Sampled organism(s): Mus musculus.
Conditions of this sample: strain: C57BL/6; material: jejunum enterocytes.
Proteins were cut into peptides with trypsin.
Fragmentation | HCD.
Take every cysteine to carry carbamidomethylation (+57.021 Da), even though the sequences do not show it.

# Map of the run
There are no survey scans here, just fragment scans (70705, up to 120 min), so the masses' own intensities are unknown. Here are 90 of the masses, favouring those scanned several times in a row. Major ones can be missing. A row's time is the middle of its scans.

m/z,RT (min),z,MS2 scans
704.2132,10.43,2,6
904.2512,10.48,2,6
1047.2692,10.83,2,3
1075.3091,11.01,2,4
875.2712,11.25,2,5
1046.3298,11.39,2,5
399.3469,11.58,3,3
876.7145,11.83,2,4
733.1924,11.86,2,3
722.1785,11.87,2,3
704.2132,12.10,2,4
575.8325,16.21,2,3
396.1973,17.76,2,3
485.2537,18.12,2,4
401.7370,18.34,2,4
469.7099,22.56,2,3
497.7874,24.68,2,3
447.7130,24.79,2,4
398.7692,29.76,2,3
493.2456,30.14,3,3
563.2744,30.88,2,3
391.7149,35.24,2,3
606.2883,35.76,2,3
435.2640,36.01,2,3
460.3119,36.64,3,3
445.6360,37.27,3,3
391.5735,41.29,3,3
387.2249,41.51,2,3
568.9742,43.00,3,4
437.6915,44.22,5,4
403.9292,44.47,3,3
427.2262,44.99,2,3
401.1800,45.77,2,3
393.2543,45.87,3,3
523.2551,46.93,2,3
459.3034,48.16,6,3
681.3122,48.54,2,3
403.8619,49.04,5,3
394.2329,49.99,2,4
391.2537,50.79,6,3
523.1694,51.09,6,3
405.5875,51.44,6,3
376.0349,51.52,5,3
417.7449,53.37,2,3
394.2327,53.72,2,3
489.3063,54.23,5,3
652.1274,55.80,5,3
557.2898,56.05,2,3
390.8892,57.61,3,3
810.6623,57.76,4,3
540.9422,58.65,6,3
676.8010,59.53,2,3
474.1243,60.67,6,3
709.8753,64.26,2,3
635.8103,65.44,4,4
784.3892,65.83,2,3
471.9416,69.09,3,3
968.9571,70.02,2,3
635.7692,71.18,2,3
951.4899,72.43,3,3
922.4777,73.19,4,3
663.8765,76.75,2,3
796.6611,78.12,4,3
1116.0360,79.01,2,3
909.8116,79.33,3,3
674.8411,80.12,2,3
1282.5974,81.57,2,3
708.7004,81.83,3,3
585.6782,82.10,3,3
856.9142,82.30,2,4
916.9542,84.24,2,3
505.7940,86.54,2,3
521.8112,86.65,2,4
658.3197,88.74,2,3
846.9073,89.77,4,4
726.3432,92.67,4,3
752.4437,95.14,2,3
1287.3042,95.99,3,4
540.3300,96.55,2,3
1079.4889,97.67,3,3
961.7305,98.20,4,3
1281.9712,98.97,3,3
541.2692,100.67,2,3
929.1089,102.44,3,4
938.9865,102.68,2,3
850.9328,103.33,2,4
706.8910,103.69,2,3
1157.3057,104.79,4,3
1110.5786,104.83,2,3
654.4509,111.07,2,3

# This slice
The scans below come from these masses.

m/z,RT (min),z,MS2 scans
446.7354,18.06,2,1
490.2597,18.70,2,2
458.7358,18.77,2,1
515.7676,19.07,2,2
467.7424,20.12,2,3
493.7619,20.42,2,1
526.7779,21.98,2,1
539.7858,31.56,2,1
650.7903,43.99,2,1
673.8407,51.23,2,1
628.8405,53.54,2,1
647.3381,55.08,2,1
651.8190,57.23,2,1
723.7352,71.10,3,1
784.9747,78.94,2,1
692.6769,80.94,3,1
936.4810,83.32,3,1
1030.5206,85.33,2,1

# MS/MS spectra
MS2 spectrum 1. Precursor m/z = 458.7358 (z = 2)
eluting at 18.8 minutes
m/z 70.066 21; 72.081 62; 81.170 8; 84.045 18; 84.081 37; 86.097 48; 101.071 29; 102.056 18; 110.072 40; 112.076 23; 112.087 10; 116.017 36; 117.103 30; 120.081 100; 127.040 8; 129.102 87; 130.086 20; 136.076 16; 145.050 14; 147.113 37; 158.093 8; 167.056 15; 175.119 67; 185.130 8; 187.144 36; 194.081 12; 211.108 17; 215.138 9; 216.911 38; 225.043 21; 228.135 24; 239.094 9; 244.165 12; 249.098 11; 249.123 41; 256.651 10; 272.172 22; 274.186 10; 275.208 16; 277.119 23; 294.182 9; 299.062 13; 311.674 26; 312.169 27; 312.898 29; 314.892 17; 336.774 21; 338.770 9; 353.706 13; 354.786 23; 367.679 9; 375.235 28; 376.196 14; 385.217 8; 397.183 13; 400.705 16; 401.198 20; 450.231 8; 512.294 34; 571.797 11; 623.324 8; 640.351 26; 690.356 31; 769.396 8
Proposed sequence: FEQHTVR (confidence 99%)
Identified fragments:
m/z 70.066 21 <n/a>; 72.081 62 <imm(V)>; 81.170 8 <n/a>; 84.045 18 <imm(E-H2O)>; 84.081 37 <n/a>; 86.097 48 <n/a>; 101.071 29 <imm(Q)>; 102.056 18 <imm(E)>; 110.072 40 <imm(H)>; 112.076 23 <n/a>; 112.087 10 <imm(R-NH3)>; 116.017 36 <n/a>; 117.103 30 <n/a>; 120.081 100 <imm(F)>; 127.040 8 <n/a>; 129.102 87 <n/a>; 130.086 20 <n/a>; 136.076 16 <n/a>; 145.050 14 <n/a>; 147.113 37 <n/a>; 158.093 8 <y1-NH3>; 167.056 15 <n/a>; 175.119 67 <y1>; 185.130 8 <n/a>; 187.144 36 <n/a>; 194.081 12 <n/a>; 211.108 17 <n/a>; 215.138 9 <n/a>; 216.911 38 <n/a>; 225.043 21 <n/a>; 228.135 24 <n/a>; 239.094 9 <n/a>; 244.165 12 <n/a>; 249.098 11 <n/a>; 249.123 41 <a2>; 256.651 10 <y4++>; 272.172 22 <n/a>; 274.186 10 <y2>; 275.208 16 <n/a>; 277.119 23 <b2>; 294.182 9 <n/a>; 299.062 13 <n/a>; 311.674 26 <y5-H2O++>; 312.169 27 <y5-NH3++>; 312.898 29 <n/a>; 314.892 17 <n/a>; 336.774 21 <n/a>; 338.770 9 <n/a>; 353.706 13 <n/a>; 354.786 23 <n/a>; 367.679 9 <n/a>; 375.235 28 <y3>; 376.196 14 <y6-H2O++>; 385.217 8 <n/a>; 397.183 13 <n/a>; 400.705 16 <n/a>; 401.198 20 <n/a>; 450.231 8 <n/a>; 512.294 34 <y4>; 571.797 11 <n/a>; 623.324 8 <y5-NH3>; 640.351 26 <y5>; 690.356 31 <n/a>; 769.396 8 <y6>

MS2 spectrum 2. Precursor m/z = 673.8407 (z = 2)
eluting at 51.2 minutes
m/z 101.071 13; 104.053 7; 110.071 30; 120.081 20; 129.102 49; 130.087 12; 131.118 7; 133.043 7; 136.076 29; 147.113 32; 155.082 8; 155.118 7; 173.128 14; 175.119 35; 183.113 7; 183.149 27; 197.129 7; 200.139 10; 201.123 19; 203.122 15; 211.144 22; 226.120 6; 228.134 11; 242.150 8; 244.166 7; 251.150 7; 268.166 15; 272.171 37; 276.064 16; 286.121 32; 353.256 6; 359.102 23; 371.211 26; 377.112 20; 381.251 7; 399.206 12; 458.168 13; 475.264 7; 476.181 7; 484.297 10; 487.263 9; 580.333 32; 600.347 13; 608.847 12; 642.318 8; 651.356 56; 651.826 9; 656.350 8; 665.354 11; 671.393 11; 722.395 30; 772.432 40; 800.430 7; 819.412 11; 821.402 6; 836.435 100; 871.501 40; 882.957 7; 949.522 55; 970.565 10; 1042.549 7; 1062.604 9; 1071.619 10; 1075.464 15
Proposed sequence: CDTVVTAISAGPR (confidence 99%)
Identified fragments:
m/z 101.071 13 <n/a>; 104.053 7 <n/a>; 110.071 30 <n/a>; 120.081 20 <n/a>; 129.102 49 <n/a>; 130.087 12 <n/a>; 131.118 7 <n/a>; 133.043 7 <a1>; 136.076 29 <n/a>; 147.113 32 <n/a>; 155.082 8 <n/a>; 155.118 7 <n/a>; 173.128 14 <n/a>; 175.119 35 <y1>; 183.113 7 <n/a>; 183.149 27 <n/a>; 197.129 7 <n/a>; 200.139 10 <n/a>; 201.123 19 <n/a>; 203.122 15 <n/a>; 211.144 22 <n/a>; 226.120 6 <internal AGP>; 228.134 11 <n/a>; 242.150 8 <n/a>; 244.166 7 <n/a>; 251.150 7 <n/a>; 268.166 15 <n/a>; 272.171 37 <y2>; 276.064 16 <b2>; 286.121 32 <n/a>; 353.256 6 <n/a>; 359.102 23 <b3-H2O>; 371.211 26 <n/a>; 377.112 20 <b3>; 381.251 7 <n/a>; 399.206 12 <n/a>; 458.168 13 <b4-H2O>; 475.264 7 <n/a>; 476.181 7 <b4>; 484.297 10 <n/a>; 487.263 9 <y5>; 580.333 32 <n/a>; 600.347 13 <y6>; 608.847 12 <n/a>; 642.318 8 <n/a>; 651.356 56 <n/a>; 651.826 9 <n/a>; 656.350 8 <n/a>; 665.354 11 <n/a>; 671.393 11 <n/a>; 722.395 30 <n/a>; 772.432 40 <y8>; 800.430 7 <n/a>; 819.412 11 <n/a>; 821.402 6 <n/a>; 836.435 100 <n/a>; 871.501 40 <y9>; 882.957 7 <n/a>; 949.522 55 <n/a>; 970.565 10 <y10>; 1042.549 7 <n/a>; 1062.604 9 <n/a>; 1071.619 10 <y11>; 1075.464 15 <n/a>
Looks chimeric with: MGPLINAPHLER (2+), giving b3 286.121, b4 399.206, y5 651.356, y6 722.395, y7 836.435, y8 949.522, y9 1062.604

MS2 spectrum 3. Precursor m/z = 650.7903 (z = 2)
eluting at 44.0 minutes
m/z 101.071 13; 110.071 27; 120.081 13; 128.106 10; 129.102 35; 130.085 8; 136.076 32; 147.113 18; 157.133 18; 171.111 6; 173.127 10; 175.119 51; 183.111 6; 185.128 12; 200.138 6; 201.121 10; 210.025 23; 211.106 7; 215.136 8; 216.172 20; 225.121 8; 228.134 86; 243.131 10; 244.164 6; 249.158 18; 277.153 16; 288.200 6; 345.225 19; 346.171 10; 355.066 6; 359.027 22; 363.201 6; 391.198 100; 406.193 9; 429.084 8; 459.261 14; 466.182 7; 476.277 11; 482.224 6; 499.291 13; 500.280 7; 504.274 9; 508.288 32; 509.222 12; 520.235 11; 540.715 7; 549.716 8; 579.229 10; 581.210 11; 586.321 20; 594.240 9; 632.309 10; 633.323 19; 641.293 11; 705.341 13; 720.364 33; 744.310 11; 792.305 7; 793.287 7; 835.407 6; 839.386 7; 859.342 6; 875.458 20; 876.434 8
Proposed sequence: LAQEDPDYGLR with an aluminium ion in place of three protons (+23.958 Da) (unlocalised) (confidence 90%)
Identified fragments:
m/z 101.071 13 <imm(Q)>; 110.071 27 <n/a>; 120.081 13 <n/a>; 128.106 10 <n/a>; 129.102 35 <n/a>; 130.085 8 <n/a>; 136.076 32 <imm(Y)>; 147.113 18 <n/a>; 157.133 18 <a2>; 171.111 6 <n/a>; 173.127 10 <n/a>; 175.119 51 <y1>; 183.111 6 <n/a>; 185.128 12 <b2>; 200.138 6 <n/a>; 201.121 10 <n/a>; 210.025 23 <n/a>; 211.106 7 <n/a>; 215.136 8 <n/a>; 216.172 20 <n/a>; 225.121 8 <n/a>; 228.134 86 <n/a>; 243.131 10 <n/a>; 244.164 6 <n/a>; 249.158 18 <n/a>; 277.153 16 <n/a>; 288.200 6 <y2>; 345.225 19 <y3>; 346.171 10 <n/a>; 355.066 6 <n/a>; 359.027 22 <n/a>; 363.201 6 <n/a>; 391.198 100 <n/a>; 406.193 9 <n/a>; 429.084 8 <n/a>; 459.261 14 <n/a>; 466.182 7 <b4>; 476.277 11 <n/a>; 482.224 6 <n/a>; 499.291 13 <n/a>; 500.280 7 <n/a>; 504.274 9 <n/a>; 508.288 32 <y4>; 509.222 12 <n/a>; 520.235 11 <n/a>; 540.715 7 <n/a>; 549.716 8 <y9-H2O++>; 579.229 10 <n/a>; 581.210 11 <b5>; 586.321 20 <n/a>; 594.240 9 <y10++>; 632.309 10 <n/a>; 633.323 19 <n/a>; 641.293 11 <n/a>; 705.341 13 <n/a>; 720.364 33 <y6>; 744.310 11 <n/a>; 792.305 7 <n/a>; 793.287 7 <b7>; 835.407 6 <y7>; 839.386 7 <n/a>; 859.342 6 <n/a>; 875.458 20 <n/a>; 876.434 8 <n/a>

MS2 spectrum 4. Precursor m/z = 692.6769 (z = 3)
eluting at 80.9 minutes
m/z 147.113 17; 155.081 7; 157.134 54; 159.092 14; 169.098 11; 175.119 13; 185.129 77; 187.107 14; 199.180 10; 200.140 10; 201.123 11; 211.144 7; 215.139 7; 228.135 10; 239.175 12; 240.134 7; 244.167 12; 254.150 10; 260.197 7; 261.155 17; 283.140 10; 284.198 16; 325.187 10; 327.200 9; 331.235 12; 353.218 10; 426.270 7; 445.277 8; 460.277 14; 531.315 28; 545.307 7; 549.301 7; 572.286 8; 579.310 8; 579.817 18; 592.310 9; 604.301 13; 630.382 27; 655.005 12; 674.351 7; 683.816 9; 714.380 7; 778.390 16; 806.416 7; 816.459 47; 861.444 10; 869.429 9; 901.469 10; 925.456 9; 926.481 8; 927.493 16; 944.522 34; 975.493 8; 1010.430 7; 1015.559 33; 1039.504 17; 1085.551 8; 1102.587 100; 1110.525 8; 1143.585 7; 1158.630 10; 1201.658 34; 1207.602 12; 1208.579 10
Proposed sequence: QVVVEGQEPANFWM[Oxidation]ALGGK (confidence 99%)
Identified fragments:
m/z 147.113 17 <y1>; 155.081 7 <n/a>; 157.134 54 <n/a>; 159.092 14 <imm(W)>; 169.098 11 <n/a>; 175.119 13 <n/a>; 185.129 77 <n/a>; 187.107 14 <y2-NH3>; 199.180 10 <n/a>; 200.140 10 <a2>; 201.123 11 <n/a>; 211.144 7 <n/a>; 215.139 7 <n/a>; 228.135 10 <b2>; 239.175 12 <n/a>; 240.134 7 <n/a>; 244.167 12 <n/a>; 254.150 10 <n/a>; 260.197 7 <n/a>; 261.155 17 <y3>; 283.140 10 <n/a>; 284.198 16 <n/a>; 325.187 10 <n/a>; 327.200 9 <b3>; 331.235 12 <n/a>; 353.218 10 <n/a>; 426.270 7 <b4>; 445.277 8 <y5>; 460.277 14 <n/a>; 531.315 28 <n/a>; 545.307 7 <n/a>; 549.301 7 <n/a>; 572.286 8 <n/a>; 579.310 8 <n/a>; 579.817 18 <n/a>; 592.310 9 <y6>; 604.301 13 <y11++>; 630.382 27 <n/a>; 655.005 12 <n/a>; 674.351 7 <n/a>; 683.816 9 <n/a>; 714.380 7 <n/a>; 778.390 16 <y7>; 806.416 7 <n/a>; 816.459 47 <n/a>; 861.444 10 <n/a>; 869.429 9 <b8>; 901.469 10 <n/a>; 925.456 9 <y8>; 926.481 8 <n/a>; 927.493 16 <n/a>; 944.522 34 <n/a>; 975.493 8 <n/a>; 1010.430 7 <n/a>; 1015.559 33 <n/a>; 1039.504 17 <y9>; 1085.551 8 <n/a>; 1102.587 100 <n/a>; 1110.525 8 <y10>; 1143.585 7 <y11-CH4SO>; 1158.630 10 <n/a>; 1201.658 34 <n/a>; 1207.602 12 <y11>; 1208.579 10 <n/a>
Looks chimeric with: ALVSAQWVAEALK (2+), giving b2 185.129, y2 260.197, b3 284.198, y3 331.235, y4 460.277, y5 531.315, y6 630.382, y7 816.459, y8 944.522, y9 1015.559, y10 1102.587, y11 1201.658

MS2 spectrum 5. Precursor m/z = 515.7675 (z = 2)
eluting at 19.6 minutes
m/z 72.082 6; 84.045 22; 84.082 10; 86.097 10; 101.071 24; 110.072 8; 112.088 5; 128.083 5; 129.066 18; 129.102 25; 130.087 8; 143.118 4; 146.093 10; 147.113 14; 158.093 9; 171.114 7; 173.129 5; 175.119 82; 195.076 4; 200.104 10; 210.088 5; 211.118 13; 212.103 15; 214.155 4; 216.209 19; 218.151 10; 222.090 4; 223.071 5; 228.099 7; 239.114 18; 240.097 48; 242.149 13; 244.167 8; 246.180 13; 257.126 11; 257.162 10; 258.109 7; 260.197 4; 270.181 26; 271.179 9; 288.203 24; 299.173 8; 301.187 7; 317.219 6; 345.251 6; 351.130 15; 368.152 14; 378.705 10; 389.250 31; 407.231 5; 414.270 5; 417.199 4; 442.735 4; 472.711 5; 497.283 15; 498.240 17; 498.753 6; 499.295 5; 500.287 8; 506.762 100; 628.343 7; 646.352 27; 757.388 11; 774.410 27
Proposed sequence: QQQEQTLR (confidence 95%)
Identified fragments:
m/z 72.082 6 <n/a>; 84.045 22 <imm(E-H2O)>; 84.082 10 <n/a>; 86.097 10 <imm(L/I)>; 101.071 24 <a1>; 110.072 8 <n/a>; 112.088 5 <imm(R-NH3)>; 128.083 5 <n/a>; 129.066 18 <n/a>; 129.102 25 <n/a>; 130.087 8 <n/a>; 143.118 4 <n/a>; 146.093 10 <n/a>; 147.113 14 <n/a>; 158.093 9 <y1-NH3>; 171.114 7 <n/a>; 173.129 5 <n/a>; 175.119 82 <y1>; 195.076 4 <n/a>; 200.104 10 <n/a>; 210.088 5 <n/a>; 211.118 13 <n/a>; 212.103 15 <n/a>; 214.155 4 <n/a>; 216.209 19 <n/a>; 218.151 10 <n/a>; 222.090 4 <n/a>; 223.071 5 <n/a>; 228.099 7 <n/a>; 239.114 18 <b2-H2O>; 240.097 48 <b2-NH3>; 242.149 13 <n/a>; 244.167 8 <n/a>; 246.180 13 <n/a>; 257.126 11 <b2>; 257.162 10 <n/a>; 258.109 7 <internal QE>; 260.197 4 <n/a>; 270.181 26 <n/a>; 271.179 9 <y2-NH3>; 288.203 24 <y2>; 299.173 8 <n/a>; 301.187 7 <n/a>; 317.219 6 <n/a>; 345.251 6 <n/a>; 351.130 15 <n/a>; 368.152 14 <b3-NH3>; 378.705 10 <y6-H2O++>; 389.250 31 <y3>; 407.231 5 <n/a>; 414.270 5 <n/a>; 417.199 4 <n/a>; 442.735 4 <y7-H2O++>; 472.711 5 <n/a>; 497.283 15 <n/a>; 498.240 17 <n/a>; 498.753 6 <n/a>; 499.295 5 <y4-H2O>; 500.287 8 <y4-NH3>; 506.762 100 <p-H2O++>; 628.343 7 <y5-H2O>; 646.352 27 <y5>; 757.388 11 <y6-NH3>; 774.410 27 <y6>

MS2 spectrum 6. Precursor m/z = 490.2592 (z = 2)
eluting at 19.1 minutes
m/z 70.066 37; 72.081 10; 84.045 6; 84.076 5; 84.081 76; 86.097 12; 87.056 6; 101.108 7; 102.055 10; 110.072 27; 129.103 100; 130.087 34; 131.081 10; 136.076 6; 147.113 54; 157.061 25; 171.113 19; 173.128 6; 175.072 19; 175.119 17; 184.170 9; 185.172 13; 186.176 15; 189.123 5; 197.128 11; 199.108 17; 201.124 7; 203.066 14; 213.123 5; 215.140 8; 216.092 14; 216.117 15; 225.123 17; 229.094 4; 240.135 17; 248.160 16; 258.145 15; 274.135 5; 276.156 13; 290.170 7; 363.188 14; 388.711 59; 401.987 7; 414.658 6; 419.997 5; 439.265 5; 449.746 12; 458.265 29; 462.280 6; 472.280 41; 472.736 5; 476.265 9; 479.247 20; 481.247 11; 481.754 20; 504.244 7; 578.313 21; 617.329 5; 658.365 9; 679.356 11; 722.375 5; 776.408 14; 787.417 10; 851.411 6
Proposed sequence: KEM[Oxidation]VLSEK (confidence 99%)
Identified fragments:
m/z 70.066 37 <n/a>; 72.081 10 <imm(V)>; 84.045 6 <imm(E-H2O)>; 84.076 5 <n/a>; 84.081 76 <imm(K-NH3)>; 86.097 12 <imm(L/I)>; 87.056 6 <n/a>; 101.108 7 <a1>; 102.055 10 <imm(E)>; 110.072 27 <n/a>; 129.103 100 <y1-H2O>; 130.087 34 <y1-NH3>; 131.081 10 <n/a>; 136.076 6 <n/a>; 147.113 54 <y1>; 157.061 25 <n/a>; 171.113 19 <n/a>; 173.128 6 <n/a>; 175.072 19 <n/a>; 175.119 17 <n/a>; 184.170 9 <n/a>; 185.172 13 <n/a>; 186.176 15 <n/a>; 189.123 5 <n/a>; 197.128 11 <n/a>; 199.108 17 <n/a>; 201.124 7 <n/a>; 203.066 14 <n/a>; 213.123 5 <n/a>; 215.140 8 <n/a>; 216.092 14 <n/a>; 216.117 15 <n/a>; 225.123 17 <n/a>; 229.094 4 <n/a>; 240.135 17 <b2-H2O>; 248.160 16 <n/a>; 258.145 15 <b2>; 274.135 5 <n/a>; 276.156 13 <y2>; 290.170 7 <n/a>; 363.188 14 <y3>; 388.711 59 <n/a>; 401.987 7 <n/a>; 414.658 6 <n/a>; 419.997 5 <n/a>; 439.265 5 <n/a>; 449.746 12 <n/a>; 458.265 29 <y4-H2O>; 462.280 6 <n/a>; 472.280 41 <n/a>; 472.736 5 <n/a>; 476.265 9 <y4>; 479.247 20 <n/a>; 481.247 11 <p-H2O++>; 481.754 20 <p-NH3++>; 504.244 7 <b4>; 578.313 21 <n/a>; 617.329 5 <b5>; 658.365 9 <n/a>; 679.356 11 <n/a>; 722.375 5 <y6>; 776.408 14 <n/a>; 787.417 10 <y7-CH4SO>; 851.411 6 <y7>

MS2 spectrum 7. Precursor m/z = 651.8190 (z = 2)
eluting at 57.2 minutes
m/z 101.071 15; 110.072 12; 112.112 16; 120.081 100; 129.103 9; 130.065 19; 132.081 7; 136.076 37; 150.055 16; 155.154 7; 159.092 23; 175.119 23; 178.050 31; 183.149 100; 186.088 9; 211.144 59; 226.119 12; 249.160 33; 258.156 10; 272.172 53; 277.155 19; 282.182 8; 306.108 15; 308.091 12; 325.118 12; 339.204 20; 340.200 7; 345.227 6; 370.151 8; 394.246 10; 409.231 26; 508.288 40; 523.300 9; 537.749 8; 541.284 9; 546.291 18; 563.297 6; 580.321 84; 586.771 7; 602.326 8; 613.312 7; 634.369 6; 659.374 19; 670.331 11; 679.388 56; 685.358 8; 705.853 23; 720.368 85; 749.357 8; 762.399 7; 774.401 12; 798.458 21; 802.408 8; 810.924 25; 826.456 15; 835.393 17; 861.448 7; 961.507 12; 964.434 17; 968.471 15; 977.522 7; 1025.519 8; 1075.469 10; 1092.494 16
Relative to scan 3, the neutral mass is about 2.06 Da heavier. The peaks in common include that scan's y1, y3, y4, y6 and y7.
Proposed sequence: [Delta:H(2)C(2)]-LAQEDPDYGLR (confidence 85%)
Identified fragments:
m/z 101.071 15 <imm(Q)>; 110.072 12 <n/a>; 112.112 16 <a1>; 120.081 100 <n/a>; 129.103 9 <n/a>; 130.065 19 <n/a>; 132.081 7 <n/a>; 136.076 37 <imm(Y)>; 150.055 16 <n/a>; 155.154 7 <n/a>; 159.092 23 <n/a>; 175.119 23 <y1>; 178.050 31 <n/a>; 183.149 100 <a2>; 186.088 9 <n/a>; 211.144 59 <b2>; 226.119 12 <n/a>; 249.160 33 <n/a>; 258.156 10 <n/a>; 272.172 53 <n/a>; 277.155 19 <n/a>; 282.182 8 <n/a>; 306.108 15 <n/a>; 308.091 12 <n/a>; 325.118 12 <n/a>; 339.204 20 <b3>; 340.200 7 <n/a>; 345.227 6 <y3>; 370.151 8 <n/a>; 394.246 10 <n/a>; 409.231 26 <n/a>; 508.288 40 <y4>; 523.300 9 <n/a>; 537.749 8 <y9-H2O++>; 541.284 9 <n/a>; 546.291 18 <n/a>; 563.297 6 <n/a>; 580.321 84 <n/a>; 586.771 7 <n/a>; 602.326 8 <n/a>; 613.312 7 <n/a>; 634.369 6 <n/a>; 659.374 19 <n/a>; 670.331 11 <n/a>; 679.388 56 <n/a>; 685.358 8 <n/a>; 705.853 23 <n/a>; 720.368 85 <y6>; 749.357 8 <n/a>; 762.399 7 <n/a>; 774.401 12 <n/a>; 798.458 21 <n/a>; 802.408 8 <n/a>; 810.924 25 <n/a>; 826.456 15 <n/a>; 835.393 17 <y7>; 861.448 7 <n/a>; 961.507 12 <n/a>; 964.434 17 <y8>; 968.471 15 <n/a>; 977.522 7 <n/a>; 1025.519 8 <n/a>; 1075.469 10 <y9-NH3>; 1092.494 16 <y9>

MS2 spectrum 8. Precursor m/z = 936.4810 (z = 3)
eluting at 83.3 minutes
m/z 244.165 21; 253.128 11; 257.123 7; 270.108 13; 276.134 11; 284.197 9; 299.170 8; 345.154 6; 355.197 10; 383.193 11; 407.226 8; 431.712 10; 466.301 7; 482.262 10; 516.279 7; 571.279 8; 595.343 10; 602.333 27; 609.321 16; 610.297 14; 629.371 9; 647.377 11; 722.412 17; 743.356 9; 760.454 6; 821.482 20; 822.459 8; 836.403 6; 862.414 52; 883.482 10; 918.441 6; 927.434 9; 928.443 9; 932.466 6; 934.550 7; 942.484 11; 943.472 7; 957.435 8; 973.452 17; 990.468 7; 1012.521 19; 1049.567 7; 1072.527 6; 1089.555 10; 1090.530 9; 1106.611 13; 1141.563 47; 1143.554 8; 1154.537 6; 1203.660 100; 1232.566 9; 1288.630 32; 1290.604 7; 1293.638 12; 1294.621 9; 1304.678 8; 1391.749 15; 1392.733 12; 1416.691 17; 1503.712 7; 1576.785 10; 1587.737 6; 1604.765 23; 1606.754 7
Proposed sequence: ALNWERIEEFQSTPGDIVITTYPK (confidence 99%)
Identified fragments:
m/z 244.165 21 <y2>; 253.128 11 <n/a>; 257.123 7 <n/a>; 270.108 13 <internal PGD>; 276.134 11 <internal FQ>; 284.197 9 <n/a>; 299.170 8 <b3>; 345.154 6 <n/a>; 355.197 10 <n/a>; 383.193 11 <internal PGDI>; 407.226 8 <y3>; 431.712 10 <n/a>; 466.301 7 <n/a>; 482.262 10 <internal PGDIV>; 516.279 7 <n/a>; 571.279 8 <b9++>; 595.343 10 <internal PGDIVI>; 602.333 27 <y11++>; 609.321 16 <y5>; 610.297 14 <n/a>; 629.371 9 <n/a>; 647.377 11 <n/a>; 722.412 17 <y6>; 743.356 9 <b12-H2O++>; 760.454 6 <n/a>; 821.482 20 <y7>; 822.459 8 <n/a>; 836.403 6 <n/a>; 862.414 52 <n/a>; 883.482 10 <b7>; 918.441 6 <n/a>; 927.434 9 <n/a>; 928.443 9 <b16-H2O++>; 932.466 6 <n/a>; 934.550 7 <y8>; 942.484 11 <n/a>; 943.472 7 <n/a>; 957.435 8 <n/a>; 973.452 17 <n/a>; 990.468 7 <n/a>; 1012.521 19 <b8>; 1049.567 7 <n/a>; 1072.527 6 <n/a>; 1089.555 10 <n/a>; 1090.530 9 <n/a>; 1106.611 13 <y10>; 1141.563 47 <b9>; 1143.554 8 <n/a>; 1154.537 6 <n/a>; 1203.660 100 <y11>; 1232.566 9 <n/a>; 1288.630 32 <b10>; 1290.604 7 <n/a>; 1293.638 12 <n/a>; 1294.621 9 <n/a>; 1304.678 8 <n/a>; 1391.749 15 <y13>; 1392.733 12 <n/a>; 1416.691 17 <b11>; 1503.712 7 <b12>; 1576.785 10 <n/a>; 1587.737 6 <b13-NH3>; 1604.765 23 <b13>; 1606.754 7 <n/a>

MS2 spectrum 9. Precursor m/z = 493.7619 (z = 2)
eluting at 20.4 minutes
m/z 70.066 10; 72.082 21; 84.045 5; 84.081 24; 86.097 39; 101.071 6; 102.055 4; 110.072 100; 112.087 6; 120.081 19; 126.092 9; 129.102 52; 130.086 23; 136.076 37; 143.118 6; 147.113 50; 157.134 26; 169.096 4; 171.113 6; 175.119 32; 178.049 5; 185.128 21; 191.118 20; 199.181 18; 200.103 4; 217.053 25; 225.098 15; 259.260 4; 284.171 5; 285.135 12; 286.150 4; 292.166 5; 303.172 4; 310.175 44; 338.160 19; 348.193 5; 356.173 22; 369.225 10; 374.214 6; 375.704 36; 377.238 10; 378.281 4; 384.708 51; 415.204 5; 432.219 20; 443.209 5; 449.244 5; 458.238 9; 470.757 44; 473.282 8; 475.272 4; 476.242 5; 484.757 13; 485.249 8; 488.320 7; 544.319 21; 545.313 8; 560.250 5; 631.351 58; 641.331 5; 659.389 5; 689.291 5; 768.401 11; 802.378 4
Proposed sequence: AFHSAVAQR (confidence 99%)
Identified fragments:
m/z 70.066 10 <n/a>; 72.082 21 <imm(V)>; 84.045 5 <imm(Q-NH3)>; 84.081 24 <n/a>; 86.097 39 <n/a>; 101.071 6 <imm(Q)>; 102.055 4 <n/a>; 110.072 100 <imm(H)>; 112.087 6 <imm(R-NH3)>; 120.081 19 <imm(F)>; 126.092 9 <n/a>; 129.102 52 <n/a>; 130.086 23 <n/a>; 136.076 37 <n/a>; 143.118 6 <internal AV-CO>; 147.113 50 <n/a>; 157.134 26 <n/a>; 169.096 4 <n/a>; 171.113 6 <internal AV>; 175.119 32 <y1>; 178.049 5 <n/a>; 185.128 21 <n/a>; 191.118 20 <a2>; 199.181 18 <n/a>; 200.103 4 <internal AQ>; 217.053 25 <n/a>; 225.098 15 <internal HS>; 259.260 4 <n/a>; 284.171 5 <n/a>; 285.135 12 <internal FH>; 286.150 4 <y2-NH3>; 292.166 5 <n/a>; 303.172 4 <n/a>; 310.175 44 <n/a>; 338.160 19 <b3-H2O>; 348.193 5 <n/a>; 356.173 22 <b3>; 369.225 10 <n/a>; 374.214 6 <y3>; 375.704 36 <y7-H2O++>; 377.238 10 <n/a>; 378.281 4 <n/a>; 384.708 51 <y7++>; 415.204 5 <n/a>; 432.219 20 <n/a>; 443.209 5 <n/a>; 449.244 5 <n/a>; 458.238 9 <y8++>; 470.757 44 <n/a>; 473.282 8 <y4>; 475.272 4 <n/a>; 476.242 5 <n/a>; 484.757 13 <p-H2O++>; 485.249 8 <p-NH3++>; 488.320 7 <n/a>; 544.319 21 <y5>; 545.313 8 <n/a>; 560.250 5 <n/a>; 631.351 58 <y6>; 641.331 5 <n/a>; 659.389 5 <n/a>; 689.291 5 <n/a>; 768.401 11 <y7>; 802.378 4 <n/a>

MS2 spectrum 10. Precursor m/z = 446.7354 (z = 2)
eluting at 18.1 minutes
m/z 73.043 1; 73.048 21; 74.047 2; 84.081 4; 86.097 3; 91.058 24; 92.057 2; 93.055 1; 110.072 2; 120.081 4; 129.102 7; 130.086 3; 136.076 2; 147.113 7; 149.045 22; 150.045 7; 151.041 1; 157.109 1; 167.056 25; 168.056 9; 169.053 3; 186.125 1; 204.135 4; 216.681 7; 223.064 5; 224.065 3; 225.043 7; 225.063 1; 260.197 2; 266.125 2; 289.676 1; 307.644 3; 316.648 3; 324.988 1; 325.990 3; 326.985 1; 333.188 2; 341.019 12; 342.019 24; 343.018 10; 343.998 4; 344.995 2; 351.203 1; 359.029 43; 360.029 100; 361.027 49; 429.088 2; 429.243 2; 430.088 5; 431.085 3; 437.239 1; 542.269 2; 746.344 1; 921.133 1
Proposed sequence: RQQEGFK (confidence 50%)
Identified fragments:
m/z 73.043 1 <n/a>; 73.048 21 <n/a>; 74.047 2 <n/a>; 84.081 4 <imm(K-NH3)>; 86.097 3 <n/a>; 91.058 24 <n/a>; 92.057 2 <n/a>; 93.055 1 <n/a>; 110.072 2 <n/a>; 120.081 4 <imm(F)>; 129.102 7 <y1-H2O>; 130.086 3 <y1-NH3>; 136.076 2 <n/a>; 147.113 7 <y1>; 149.045 22 <n/a>; 150.045 7 <n/a>; 151.041 1 <n/a>; 157.109 1 <n/a>; 167.056 25 <n/a>; 168.056 9 <n/a>; 169.053 3 <n/a>; 186.125 1 <n/a>; 204.135 4 <n/a>; 216.681 7 <n/a>; 223.064 5 <n/a>; 224.065 3 <n/a>; 225.043 7 <n/a>; 225.063 1 <n/a>; 260.197 2 <n/a>; 266.125 2 <n/a>; 289.676 1 <n/a>; 307.644 3 <n/a>; 316.648 3 <n/a>; 324.988 1 <n/a>; 325.990 3 <n/a>; 326.985 1 <n/a>; 333.188 2 <n/a>; 341.019 12 <n/a>; 342.019 24 <n/a>; 343.018 10 <n/a>; 343.998 4 <n/a>; 344.995 2 <n/a>; 351.203 1 <y3>; 359.029 43 <n/a>; 360.029 100 <n/a>; 361.027 49 <n/a>; 429.088 2 <n/a>; 429.243 2 <n/a>; 430.088 5 <n/a>; 431.085 3 <n/a>; 437.239 1 <n/a>; 542.269 2 <b4>; 746.344 1 <b6>; 921.133 1 <n/a>

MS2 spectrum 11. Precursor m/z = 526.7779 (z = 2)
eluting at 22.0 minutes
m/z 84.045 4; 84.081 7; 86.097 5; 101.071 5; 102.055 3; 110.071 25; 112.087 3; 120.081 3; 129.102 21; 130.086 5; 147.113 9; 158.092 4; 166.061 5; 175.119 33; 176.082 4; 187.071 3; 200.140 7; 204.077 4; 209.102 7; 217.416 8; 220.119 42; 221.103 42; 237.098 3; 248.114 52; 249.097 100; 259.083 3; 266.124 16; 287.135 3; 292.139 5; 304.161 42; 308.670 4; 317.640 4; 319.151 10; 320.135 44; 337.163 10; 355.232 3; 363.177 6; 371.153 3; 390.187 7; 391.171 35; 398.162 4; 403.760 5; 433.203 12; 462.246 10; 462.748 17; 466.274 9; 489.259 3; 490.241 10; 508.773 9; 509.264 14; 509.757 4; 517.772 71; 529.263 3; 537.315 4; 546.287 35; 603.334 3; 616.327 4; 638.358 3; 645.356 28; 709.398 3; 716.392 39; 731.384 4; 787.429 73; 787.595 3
Proposed sequence: QHAAVLEER (confidence 99%)
Identified fragments:
m/z 84.045 4 <imm(E-H2O)>; 84.081 7 <n/a>; 86.097 5 <imm(L/I)>; 101.071 5 <a1>; 102.055 3 <imm(E)>; 110.071 25 <imm(H)>; 112.087 3 <imm(R-NH3)>; 120.081 3 <n/a>; 129.102 21 <n/a>; 130.086 5 <n/a>; 147.113 9 <n/a>; 158.092 4 <y1-NH3>; 166.061 5 <n/a>; 175.119 33 <y1>; 176.082 4 <n/a>; 187.071 3 <n/a>; 200.140 7 <n/a>; 204.077 4 <n/a>; 209.102 7 <internal HA>; 217.416 8 <n/a>; 220.119 42 <n/a>; 221.103 42 <n/a>; 237.098 3 <n/a>; 248.114 52 <b2-H2O>; 249.097 100 <b2-NH3>; 259.083 3 <n/a>; 266.124 16 <b2>; 287.135 3 <y2-NH3>; 292.139 5 <n/a>; 304.161 42 <y2>; 308.670 4 <n/a>; 317.640 4 <n/a>; 319.151 10 <b3-H2O>; 320.135 44 <b3-NH3>; 337.163 10 <b3>; 355.232 3 <internal AAVL>; 363.177 6 <n/a>; 371.153 3 <n/a>; 390.187 7 <b4-H2O>; 391.171 35 <b4-NH3>; 398.162 4 <n/a>; 403.760 5 <n/a>; 433.203 12 <y3>; 462.246 10 <n/a>; 462.748 17 <y8++>; 466.274 9 <n/a>; 489.259 3 <b5-H2O>; 490.241 10 <b5-NH3>; 508.773 9 <n/a>; 509.264 14 <n/a>; 509.757 4 <n/a>; 517.772 71 <p-H2O++>; 529.263 3 <y4-NH3>; 537.315 4 <n/a>; 546.287 35 <y4>; 603.334 3 <n/a>; 616.327 4 <n/a>; 638.358 3 <n/a>; 645.356 28 <y5>; 709.398 3 <n/a>; 716.392 39 <y6>; 731.384 4 <b7-H2O>; 787.429 73 <y7>; 787.595 3 <n/a>
Looks chimeric with: ADGTATAPPPR (2+), giving b2 187.071, y4 466.274, y5 537.315, y6 638.358, y7 709.398

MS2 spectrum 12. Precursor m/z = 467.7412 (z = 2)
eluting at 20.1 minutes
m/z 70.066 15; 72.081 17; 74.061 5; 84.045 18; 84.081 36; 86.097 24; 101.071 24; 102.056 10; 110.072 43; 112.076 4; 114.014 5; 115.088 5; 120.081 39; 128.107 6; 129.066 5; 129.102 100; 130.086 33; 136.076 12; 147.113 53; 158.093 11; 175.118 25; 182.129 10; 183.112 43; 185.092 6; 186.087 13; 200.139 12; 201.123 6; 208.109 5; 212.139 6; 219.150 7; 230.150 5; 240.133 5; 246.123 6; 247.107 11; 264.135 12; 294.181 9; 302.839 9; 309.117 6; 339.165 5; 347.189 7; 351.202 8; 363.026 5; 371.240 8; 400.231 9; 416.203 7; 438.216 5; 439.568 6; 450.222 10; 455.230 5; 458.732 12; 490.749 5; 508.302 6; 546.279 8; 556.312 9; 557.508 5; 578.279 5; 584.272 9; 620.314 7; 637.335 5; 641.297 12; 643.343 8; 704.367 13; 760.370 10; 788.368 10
Proposed sequence: [Acetyl]-RQQEGFK (confidence 75%)
Identified fragments:
m/z 70.066 15 <n/a>; 72.081 17 <n/a>; 74.061 5 <n/a>; 84.045 18 <imm(E-H2O)>; 84.081 36 <imm(K-NH3)>; 86.097 24 <n/a>; 101.071 24 <imm(Q)>; 102.056 10 <imm(E)>; 110.072 43 <n/a>; 112.076 4 <n/a>; 114.014 5 <n/a>; 115.088 5 <n/a>; 120.081 39 <imm(F)>; 128.107 6 <n/a>; 129.066 5 <n/a>; 129.102 100 <y1-H2O>; 130.086 33 <y1-NH3>; 136.076 12 <n/a>; 147.113 53 <y1>; 158.093 11 <n/a>; 175.118 25 <n/a>; 182.129 10 <n/a>; 183.112 43 <n/a>; 185.092 6 <n/a>; 186.087 13 <n/a>; 200.139 12 <n/a>; 201.123 6 <n/a>; 208.109 5 <n/a>; 212.139 6 <n/a>; 219.150 7 <n/a>; 230.150 5 <n/a>; 240.133 5 <n/a>; 246.123 6 <n/a>; 247.107 11 <n/a>; 264.135 12 <n/a>; 294.181 9 <y2>; 302.839 9 <n/a>; 309.117 6 <n/a>; 339.165 5 <n/a>; 347.189 7 <n/a>; 351.202 8 <y3>; 363.026 5 <n/a>; 371.240 8 <n/a>; 400.231 9 <n/a>; 416.203 7 <n/a>; 438.216 5 <b3-NH3>; 439.568 6 <n/a>; 450.222 10 <n/a>; 455.230 5 <b3>; 458.732 12 <p-H2O++>; 490.749 5 <n/a>; 508.302 6 <n/a>; 546.279 8 <n/a>; 556.312 9 <n/a>; 557.508 5 <n/a>; 578.279 5 <n/a>; 584.272 9 <b4>; 620.314 7 <n/a>; 637.335 5 <n/a>; 641.297 12 <b5>; 643.343 8 <n/a>; 704.367 13 <n/a>; 760.370 10 <a6>; 788.368 10 <b6>

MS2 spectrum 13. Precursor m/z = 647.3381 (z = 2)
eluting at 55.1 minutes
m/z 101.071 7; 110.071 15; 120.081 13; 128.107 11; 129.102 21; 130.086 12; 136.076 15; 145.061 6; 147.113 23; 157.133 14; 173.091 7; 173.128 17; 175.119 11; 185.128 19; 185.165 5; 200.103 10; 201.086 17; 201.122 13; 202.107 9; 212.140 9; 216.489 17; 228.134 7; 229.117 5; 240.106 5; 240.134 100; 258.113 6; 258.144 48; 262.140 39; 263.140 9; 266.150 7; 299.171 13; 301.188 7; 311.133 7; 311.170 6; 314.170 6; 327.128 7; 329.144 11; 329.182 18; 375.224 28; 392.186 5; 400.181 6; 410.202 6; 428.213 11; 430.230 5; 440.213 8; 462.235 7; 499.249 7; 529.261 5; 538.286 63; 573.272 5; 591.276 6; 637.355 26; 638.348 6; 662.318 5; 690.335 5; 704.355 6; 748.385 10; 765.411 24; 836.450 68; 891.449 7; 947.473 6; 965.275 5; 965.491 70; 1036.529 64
Proposed sequence: GSLAEAQVYLDK (confidence 99%)
Identified fragments:
m/z 101.071 7 <imm(Q)>; 110.071 15 <n/a>; 120.081 13 <n/a>; 128.107 11 <n/a>; 129.102 21 <y1-H2O>; 130.086 12 <y1-NH3>; 136.076 15 <imm(Y)>; 145.061 6 <b2>; 147.113 23 <y1>; 157.133 14 <internal LA-CO>; 173.091 7 <internal AE-CO>; 173.128 17 <internal SL-CO>; 175.119 11 <n/a>; 185.128 19 <internal LA>; 185.165 5 <n/a>; 200.103 10 <internal AQ>; 201.086 17 <internal AE>; 201.122 13 <internal SL>; 202.107 9 <n/a>; 212.140 9 <n/a>; 216.489 17 <n/a>; 228.134 7 <internal QV>; 229.117 5 <internal LD>; 240.106 5 <n/a>; 240.134 100 <b3-H2O>; 258.113 6 <n/a>; 258.144 48 <b3>; 262.140 39 <y2>; 263.140 9 <internal VY>; 266.150 7 <n/a>; 299.171 13 <internal AQV>; 301.188 7 <a4>; 311.133 7 <internal EAQ-H2O>; 311.170 6 <b4-H2O>; 314.170 6 <internal LAE>; 327.128 7 <n/a>; 329.144 11 <internal EAQ>; 329.182 18 <b4>; 375.224 28 <y3>; 392.186 5 <n/a>; 400.181 6 <internal AEAQ>; 410.202 6 <n/a>; 428.213 11 <internal EAQV>; 430.230 5 <n/a>; 440.213 8 <b5-H2O>; 462.235 7 <internal AQVY>; 499.249 7 <n/a>; 529.261 5 <b6>; 538.286 63 <y4>; 573.272 5 <n/a>; 591.276 6 <n/a>; 637.355 26 <y5>; 638.348 6 <n/a>; 662.318 5 <n/a>; 690.335 5 <n/a>; 704.355 6 <n/a>; 748.385 10 <y6-NH3>; 765.411 24 <y6>; 836.450 68 <y7>; 891.449 7 <n/a>; 947.473 6 <y8-H2O>; 965.275 5 <n/a>; 965.491 70 <y8>; 1036.529 64 <y9>

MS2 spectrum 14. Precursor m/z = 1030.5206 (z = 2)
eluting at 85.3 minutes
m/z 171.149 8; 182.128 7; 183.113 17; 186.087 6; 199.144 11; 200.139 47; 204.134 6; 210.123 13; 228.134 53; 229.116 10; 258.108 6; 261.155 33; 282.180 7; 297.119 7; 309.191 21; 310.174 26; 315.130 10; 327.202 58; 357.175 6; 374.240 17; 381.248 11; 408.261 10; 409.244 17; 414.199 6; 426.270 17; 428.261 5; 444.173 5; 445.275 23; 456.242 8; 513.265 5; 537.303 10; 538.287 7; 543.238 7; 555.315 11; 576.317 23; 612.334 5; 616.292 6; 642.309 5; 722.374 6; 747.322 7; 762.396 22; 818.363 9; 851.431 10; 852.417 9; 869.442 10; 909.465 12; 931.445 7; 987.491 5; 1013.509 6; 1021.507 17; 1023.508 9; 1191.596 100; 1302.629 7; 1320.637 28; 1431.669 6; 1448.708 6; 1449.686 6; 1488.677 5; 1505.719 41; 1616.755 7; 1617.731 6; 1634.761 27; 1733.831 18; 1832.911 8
Against scan 4, the neutral mass is about 15.98 Da lighter. Recurring here: that scan's b2, b3, b4, b8, y3 and y5. Moved by the same mass: scan 4's y6 to 576.317, y7 to 762.396, y8 to 909.465, y9 to 1023.508, y11 to 1191.596.
Proposed sequence: QVVVEGQEPANFWMALGGK (confidence 99%)
Identified fragments:
m/z 171.149 8 <internal VV-CO>; 182.128 7 <n/a>; 183.113 17 <n/a>; 186.087 6 <internal GQ>; 199.144 11 <internal VV>; 200.139 47 <a2>; 204.134 6 <y2>; 210.123 13 <b2-H2O>; 228.134 53 <b2>; 229.116 10 <internal VE>; 258.108 6 <internal QE>; 261.155 33 <y3>; 282.180 7 <n/a>; 297.119 7 <internal EGQ-H2O>; 309.191 21 <b3-H2O>; 310.174 26 <b3-NH3>; 315.130 10 <internal EGQ>; 327.202 58 <b3>; 357.175 6 <n/a>; 374.240 17 <y4>; 381.248 11 <n/a>; 408.261 10 <b4-H2O>; 409.244 17 <b4-NH3>; 414.199 6 <internal VEGQ>; 426.270 17 <b4>; 428.261 5 <n/a>; 444.173 5 <internal EGQE>; 445.275 23 <y5>; 456.242 8 <n/a>; 513.265 5 <n/a>; 537.303 10 <b5-H2O>; 538.287 7 <b5-NH3>; 543.238 7 <n/a>; 555.315 11 <b5>; 576.317 23 <y6>; 612.334 5 <b6>; 616.292 6 <internal PANFW>; 642.309 5 <n/a>; 722.374 6 <n/a>; 747.322 7 <n/a>; 762.396 22 <y7>; 818.363 9 <n/a>; 851.431 10 <b8-H2O>; 852.417 9 <n/a>; 869.442 10 <b8>; 909.465 12 <y8>; 931.445 7 <n/a>; 987.491 5 <n/a>; 1013.509 6 <n/a>; 1021.507 17 <p-H2O++>; 1023.508 9 <y9>; 1191.596 100 <y11>; 1302.629 7 <y12-H2O>; 1320.637 28 <y12>; 1431.669 6 <y13-NH3>; 1448.708 6 <y13>; 1449.686 6 <n/a>; 1488.677 5 <n/a>; 1505.719 41 <y14>; 1616.755 7 <y15-H2O>; 1617.731 6 <y15-NH3>; 1634.761 27 <y15>; 1733.831 18 <y16>; 1832.911 8 <y17>

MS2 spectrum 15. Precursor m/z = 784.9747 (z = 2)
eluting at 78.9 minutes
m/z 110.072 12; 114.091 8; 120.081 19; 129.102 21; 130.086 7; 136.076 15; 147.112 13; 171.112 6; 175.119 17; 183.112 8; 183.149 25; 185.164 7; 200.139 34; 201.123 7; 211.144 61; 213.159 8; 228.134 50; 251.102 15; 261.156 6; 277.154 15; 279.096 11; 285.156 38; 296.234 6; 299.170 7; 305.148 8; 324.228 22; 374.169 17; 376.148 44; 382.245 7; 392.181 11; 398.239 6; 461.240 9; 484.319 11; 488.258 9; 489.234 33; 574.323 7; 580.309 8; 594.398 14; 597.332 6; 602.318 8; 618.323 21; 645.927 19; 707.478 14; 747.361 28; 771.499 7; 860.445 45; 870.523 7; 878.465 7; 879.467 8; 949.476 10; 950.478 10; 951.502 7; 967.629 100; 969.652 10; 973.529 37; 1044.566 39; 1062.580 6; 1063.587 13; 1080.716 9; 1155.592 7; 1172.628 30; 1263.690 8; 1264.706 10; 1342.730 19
Proposed sequence: DYPLIPVGKLVLNK (confidence 99%)
Identified fragments:
m/z 110.072 12 <n/a>; 114.091 8 <n/a>; 120.081 19 <n/a>; 129.102 21 <y1-H2O>; 130.086 7 <y1-NH3>; 136.076 15 <imm(Y)>; 147.112 13 <y1>; 171.112 6 <n/a>; 175.119 17 <n/a>; 183.112 8 <n/a>; 183.149 25 <n/a>; 185.164 7 <n/a>; 200.139 34 <n/a>; 201.123 7 <n/a>; 211.144 61 <n/a>; 213.159 8 <n/a>; 228.134 50 <n/a>; 251.102 15 <a2>; 261.156 6 <y2>; 277.154 15 <n/a>; 279.096 11 <b2>; 285.156 38 <n/a>; 296.234 6 <n/a>; 299.170 7 <n/a>; 305.148 8 <n/a>; 324.228 22 <internal PLI>; 374.169 17 <n/a>; 376.148 44 <b3>; 382.245 7 <internal PVGK>; 392.181 11 <n/a>; 398.239 6 <n/a>; 461.240 9 <a4>; 484.319 11 <y9++>; 488.258 9 <n/a>; 489.234 33 <b4>; 574.323 7 <a5>; 580.309 8 <n/a>; 594.398 14 <internal PVGKLV>; 597.332 6 <n/a>; 602.318 8 <b5>; 618.323 21 <n/a>; 645.927 19 <y12++>; 707.478 14 <n/a>; 747.361 28 <n/a>; 771.499 7 <y7>; 860.445 45 <n/a>; 870.523 7 <n/a>; 878.465 7 <n/a>; 879.467 8 <n/a>; 949.476 10 <n/a>; 950.478 10 <n/a>; 951.502 7 <n/a>; 967.629 100 <y9>; 969.652 10 <n/a>; 973.529 37 <n/a>; 1044.566 39 <n/a>; 1062.580 6 <n/a>; 1063.587 13 <n/a>; 1080.716 9 <y10>; 1155.592 7 <n/a>; 1172.628 30 <n/a>; 1263.690 8 <n/a>; 1264.706 10 <n/a>; 1342.730 19 <n/a>
Looks chimeric with: NLGLQALLESEQVR (2+), giving y1 175.119, b2 228.134, b3 285.156, b4 398.239, b6 597.332, y5 618.323, y6 747.361, y7 860.445, y8 973.529, y9 1044.566, y10 1172.628, y12 1342.730

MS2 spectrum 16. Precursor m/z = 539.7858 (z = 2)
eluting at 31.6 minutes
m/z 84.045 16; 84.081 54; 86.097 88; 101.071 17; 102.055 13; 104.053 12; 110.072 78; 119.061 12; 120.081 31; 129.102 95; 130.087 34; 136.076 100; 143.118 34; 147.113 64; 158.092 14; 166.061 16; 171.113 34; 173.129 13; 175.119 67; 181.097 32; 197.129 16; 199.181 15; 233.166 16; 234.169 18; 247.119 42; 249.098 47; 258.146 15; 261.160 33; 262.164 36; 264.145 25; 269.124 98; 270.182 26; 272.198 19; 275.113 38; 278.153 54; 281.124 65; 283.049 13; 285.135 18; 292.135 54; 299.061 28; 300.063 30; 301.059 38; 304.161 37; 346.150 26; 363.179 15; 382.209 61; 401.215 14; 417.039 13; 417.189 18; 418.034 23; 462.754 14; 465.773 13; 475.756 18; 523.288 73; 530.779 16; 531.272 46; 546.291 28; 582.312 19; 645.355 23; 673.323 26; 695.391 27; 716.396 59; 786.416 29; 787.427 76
Proposed sequence: [Delta:H(2)C(2)]-QHAAVLEER (confidence 50%)
Identified fragments:
m/z 84.045 16 <imm(E-H2O)>; 84.081 54 <n/a>; 86.097 88 <imm(L/I)>; 101.071 17 <imm(Q)>; 102.055 13 <imm(E)>; 104.053 12 <n/a>; 110.072 78 <imm(H)>; 119.061 12 <n/a>; 120.081 31 <n/a>; 129.102 95 <n/a>; 130.087 34 <n/a>; 136.076 100 <n/a>; 143.118 34 <n/a>; 147.113 64 <n/a>; 158.092 14 <y1-NH3>; 166.061 16 <n/a>; 171.113 34 <n/a>; 173.129 13 <n/a>; 175.119 67 <y1>; 181.097 32 <n/a>; 197.129 16 <n/a>; 199.181 15 <n/a>; 233.166 16 <n/a>; 234.169 18 <n/a>; 247.119 42 <n/a>; 249.098 47 <n/a>; 258.146 15 <n/a>; 261.160 33 <n/a>; 262.164 36 <n/a>; 264.145 25 <a2>; 269.124 98 <n/a>; 270.182 26 <n/a>; 272.198 19 <n/a>; 275.113 38 <b2-NH3>; 278.153 54 <n/a>; 281.124 65 <n/a>; 283.049 13 <n/a>; 285.135 18 <n/a>; 292.135 54 <b2>; 299.061 28 <n/a>; 300.063 30 <n/a>; 301.059 38 <n/a>; 304.161 37 <y2>; 346.150 26 <b3-NH3>; 363.179 15 <b3>; 382.209 61 <n/a>; 401.215 14 <n/a>; 417.039 13 <n/a>; 417.189 18 <b4-NH3>; 418.034 23 <n/a>; 462.754 14 <y8++>; 465.773 13 <n/a>; 475.756 18 <n/a>; 523.288 73 <n/a>; 530.779 16 <p-H2O++>; 531.272 46 <p-NH3++>; 546.291 28 <y4>; 582.312 19 <n/a>; 645.355 23 <y5>; 673.323 26 <n/a>; 695.391 27 <n/a>; 716.396 59 <y6>; 786.416 29 <n/a>; 787.427 76 <y7>

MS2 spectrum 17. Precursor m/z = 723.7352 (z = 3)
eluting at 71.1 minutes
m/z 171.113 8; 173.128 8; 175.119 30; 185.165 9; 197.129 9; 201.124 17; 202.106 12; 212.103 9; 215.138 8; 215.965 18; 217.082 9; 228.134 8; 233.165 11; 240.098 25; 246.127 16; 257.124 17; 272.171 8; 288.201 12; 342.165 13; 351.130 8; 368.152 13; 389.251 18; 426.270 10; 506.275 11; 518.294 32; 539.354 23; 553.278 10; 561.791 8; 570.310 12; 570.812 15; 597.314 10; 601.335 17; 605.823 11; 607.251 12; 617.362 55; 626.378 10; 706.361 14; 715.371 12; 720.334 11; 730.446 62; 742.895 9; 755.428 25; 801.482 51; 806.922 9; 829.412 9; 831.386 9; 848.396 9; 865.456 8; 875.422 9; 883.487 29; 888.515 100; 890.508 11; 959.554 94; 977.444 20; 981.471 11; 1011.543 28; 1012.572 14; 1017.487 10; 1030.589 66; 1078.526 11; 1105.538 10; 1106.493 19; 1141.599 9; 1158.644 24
Proposed sequence: KPSLLSEQQQAASALVETIR (confidence 99%)
Identified fragments:
m/z 171.113 8 <n/a>; 173.128 8 <internal SL-CO>; 175.119 30 <y1>; 185.165 9 <n/a>; 197.129 9 <internal TI-H2O>; 201.124 17 <internal SL>; 202.106 12 <n/a>; 212.103 9 <n/a>; 215.138 8 <internal TI>; 215.965 18 <n/a>; 217.082 9 <internal SE>; 228.134 8 <n/a>; 233.165 11 <n/a>; 240.098 25 <n/a>; 246.127 16 <n/a>; 257.124 17 <internal QQ>; 272.171 8 <n/a>; 288.201 12 <y2>; 342.165 13 <n/a>; 351.130 8 <n/a>; 368.152 13 <n/a>; 389.251 18 <y3>; 426.270 10 <b4>; 506.275 11 <b9++>; 518.294 32 <y4>; 539.354 23 <b5>; 553.278 10 <n/a>; 561.791 8 <b10-NH3++>; 570.310 12 <b10++>; 570.812 15 <b10++ isotope>; 597.314 10 <b11-NH3++>; 601.335 17 <n/a>; 605.823 11 <b11++>; 607.251 12 <n/a>; 617.362 55 <y5>; 626.378 10 <b6>; 706.361 14 <n/a>; 715.371 12 <n/a>; 720.334 11 <n/a>; 730.446 62 <y6>; 742.895 9 <n/a>; 755.428 25 <b7>; 801.482 51 <y7>; 806.922 9 <y15-H2O++>; 829.412 9 <n/a>; 831.386 9 <n/a>; 848.396 9 <n/a>; 865.456 8 <n/a>; 875.422 9 <n/a>; 883.487 29 <b8>; 888.515 100 <y8>; 890.508 11 <n/a>; 959.554 94 <y9>; 977.444 20 <n/a>; 981.471 11 <n/a>; 1011.543 28 <b9>; 1012.572 14 <y10-H2O>; 1017.487 10 <n/a>; 1030.589 66 <y10>; 1078.526 11 <n/a>; 1105.538 10 <n/a>; 1106.493 19 <n/a>; 1141.599 9 <n/a>; 1158.644 24 <y11>

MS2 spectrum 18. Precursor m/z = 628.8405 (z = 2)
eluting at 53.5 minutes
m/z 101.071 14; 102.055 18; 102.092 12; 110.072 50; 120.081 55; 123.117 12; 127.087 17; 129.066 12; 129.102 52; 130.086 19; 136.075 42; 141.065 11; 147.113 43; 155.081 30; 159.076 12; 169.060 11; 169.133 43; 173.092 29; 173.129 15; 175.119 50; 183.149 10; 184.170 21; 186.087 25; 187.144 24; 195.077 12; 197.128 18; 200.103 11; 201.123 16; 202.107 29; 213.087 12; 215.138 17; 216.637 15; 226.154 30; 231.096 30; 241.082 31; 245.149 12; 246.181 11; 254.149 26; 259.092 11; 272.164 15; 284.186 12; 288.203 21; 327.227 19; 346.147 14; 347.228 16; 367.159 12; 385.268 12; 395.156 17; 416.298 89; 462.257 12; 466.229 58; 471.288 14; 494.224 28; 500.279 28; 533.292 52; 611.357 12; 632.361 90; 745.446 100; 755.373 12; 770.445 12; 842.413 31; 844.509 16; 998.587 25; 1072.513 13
Proposed sequence: EEGPVLVADTVK (confidence 99%)
Identified fragments:
m/z 101.071 14 <n/a>; 102.055 18 <a1>; 102.092 12 <n/a>; 110.072 50 <n/a>; 120.081 55 <n/a>; 123.117 12 <n/a>; 127.087 17 <n/a>; 129.066 12 <n/a>; 129.102 52 <y1-H2O>; 130.086 19 <y1-NH3>; 136.075 42 <n/a>; 141.065 11 <n/a>; 147.113 43 <y1>; 155.081 30 <n/a>; 159.076 12 <n/a>; 169.060 11 <n/a>; 169.133 43 <n/a>; 173.092 29 <n/a>; 173.129 15 <n/a>; 175.119 50 <n/a>; 183.149 10 <n/a>; 184.170 21 <n/a>; 186.087 25 <n/a>; 187.144 24 <n/a>; 195.077 12 <n/a>; 197.128 18 <n/a>; 200.103 11 <n/a>; 201.123 16 <n/a>; 202.107 29 <n/a>; 213.087 12 <n/a>; 215.138 17 <n/a>; 216.637 15 <n/a>; 226.154 30 <n/a>; 231.096 30 <a2>; 241.082 31 <b2-H2O>; 245.149 12 <n/a>; 246.181 11 <y2>; 254.149 26 <internal GPV>; 259.092 11 <b2>; 272.164 15 <n/a>; 284.186 12 <n/a>; 288.203 21 <n/a>; 327.227 19 <n/a>; 346.147 14 <n/a>; 347.228 16 <y3>; 367.159 12 <n/a>; 385.268 12 <n/a>; 395.156 17 <b4-H2O>; 416.298 89 <n/a>; 462.257 12 <y4>; 466.229 58 <n/a>; 471.288 14 <y9++>; 494.224 28 <b5-H2O>; 500.279 28 <n/a>; 533.292 52 <y5>; 611.357 12 <n/a>; 632.361 90 <y6>; 745.446 100 <y7>; 755.373 12 <n/a>; 770.445 12 <n/a>; 842.413 31 <n/a>; 844.509 16 <y8>; 998.587 25 <y10>; 1072.513 13 <n/a>

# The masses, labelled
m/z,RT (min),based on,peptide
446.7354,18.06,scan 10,RQQEGFK (only a guess)
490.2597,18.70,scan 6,KEM[Oxidation]VLSEK
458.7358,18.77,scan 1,FEQHTVR
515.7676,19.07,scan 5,QQQEQTLR
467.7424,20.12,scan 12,[Acetyl]-RQQEGFK (uncertain)
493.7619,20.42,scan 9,AFHSAVAQR
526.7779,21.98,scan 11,QHAAVLEER
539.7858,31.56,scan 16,[Delta:H(2)C(2)]-QHAAVLEER (only a guess)
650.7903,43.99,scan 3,"LAQEDPDYGLR and an aluminium ion in place of three protons (+23.958 Da), position not fixed by the fragments"
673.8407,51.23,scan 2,CDTVVTAISAGPR
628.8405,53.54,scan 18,EEGPVLVADTVK
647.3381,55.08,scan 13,GSLAEAQVYLDK
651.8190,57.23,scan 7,[Delta:H(2)C(2)]-LAQEDPDYGLR
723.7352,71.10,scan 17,KPSLLSEQQQAASALVETIR
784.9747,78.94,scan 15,DYPLIPVGKLVLNK
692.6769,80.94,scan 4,QVVVEGQEPANFWM[Oxidation]ALGGK
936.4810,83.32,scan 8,ALNWERIEEFQSTPGDIVITTYPK
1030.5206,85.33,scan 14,QVVVEGQEPANFWMALGGK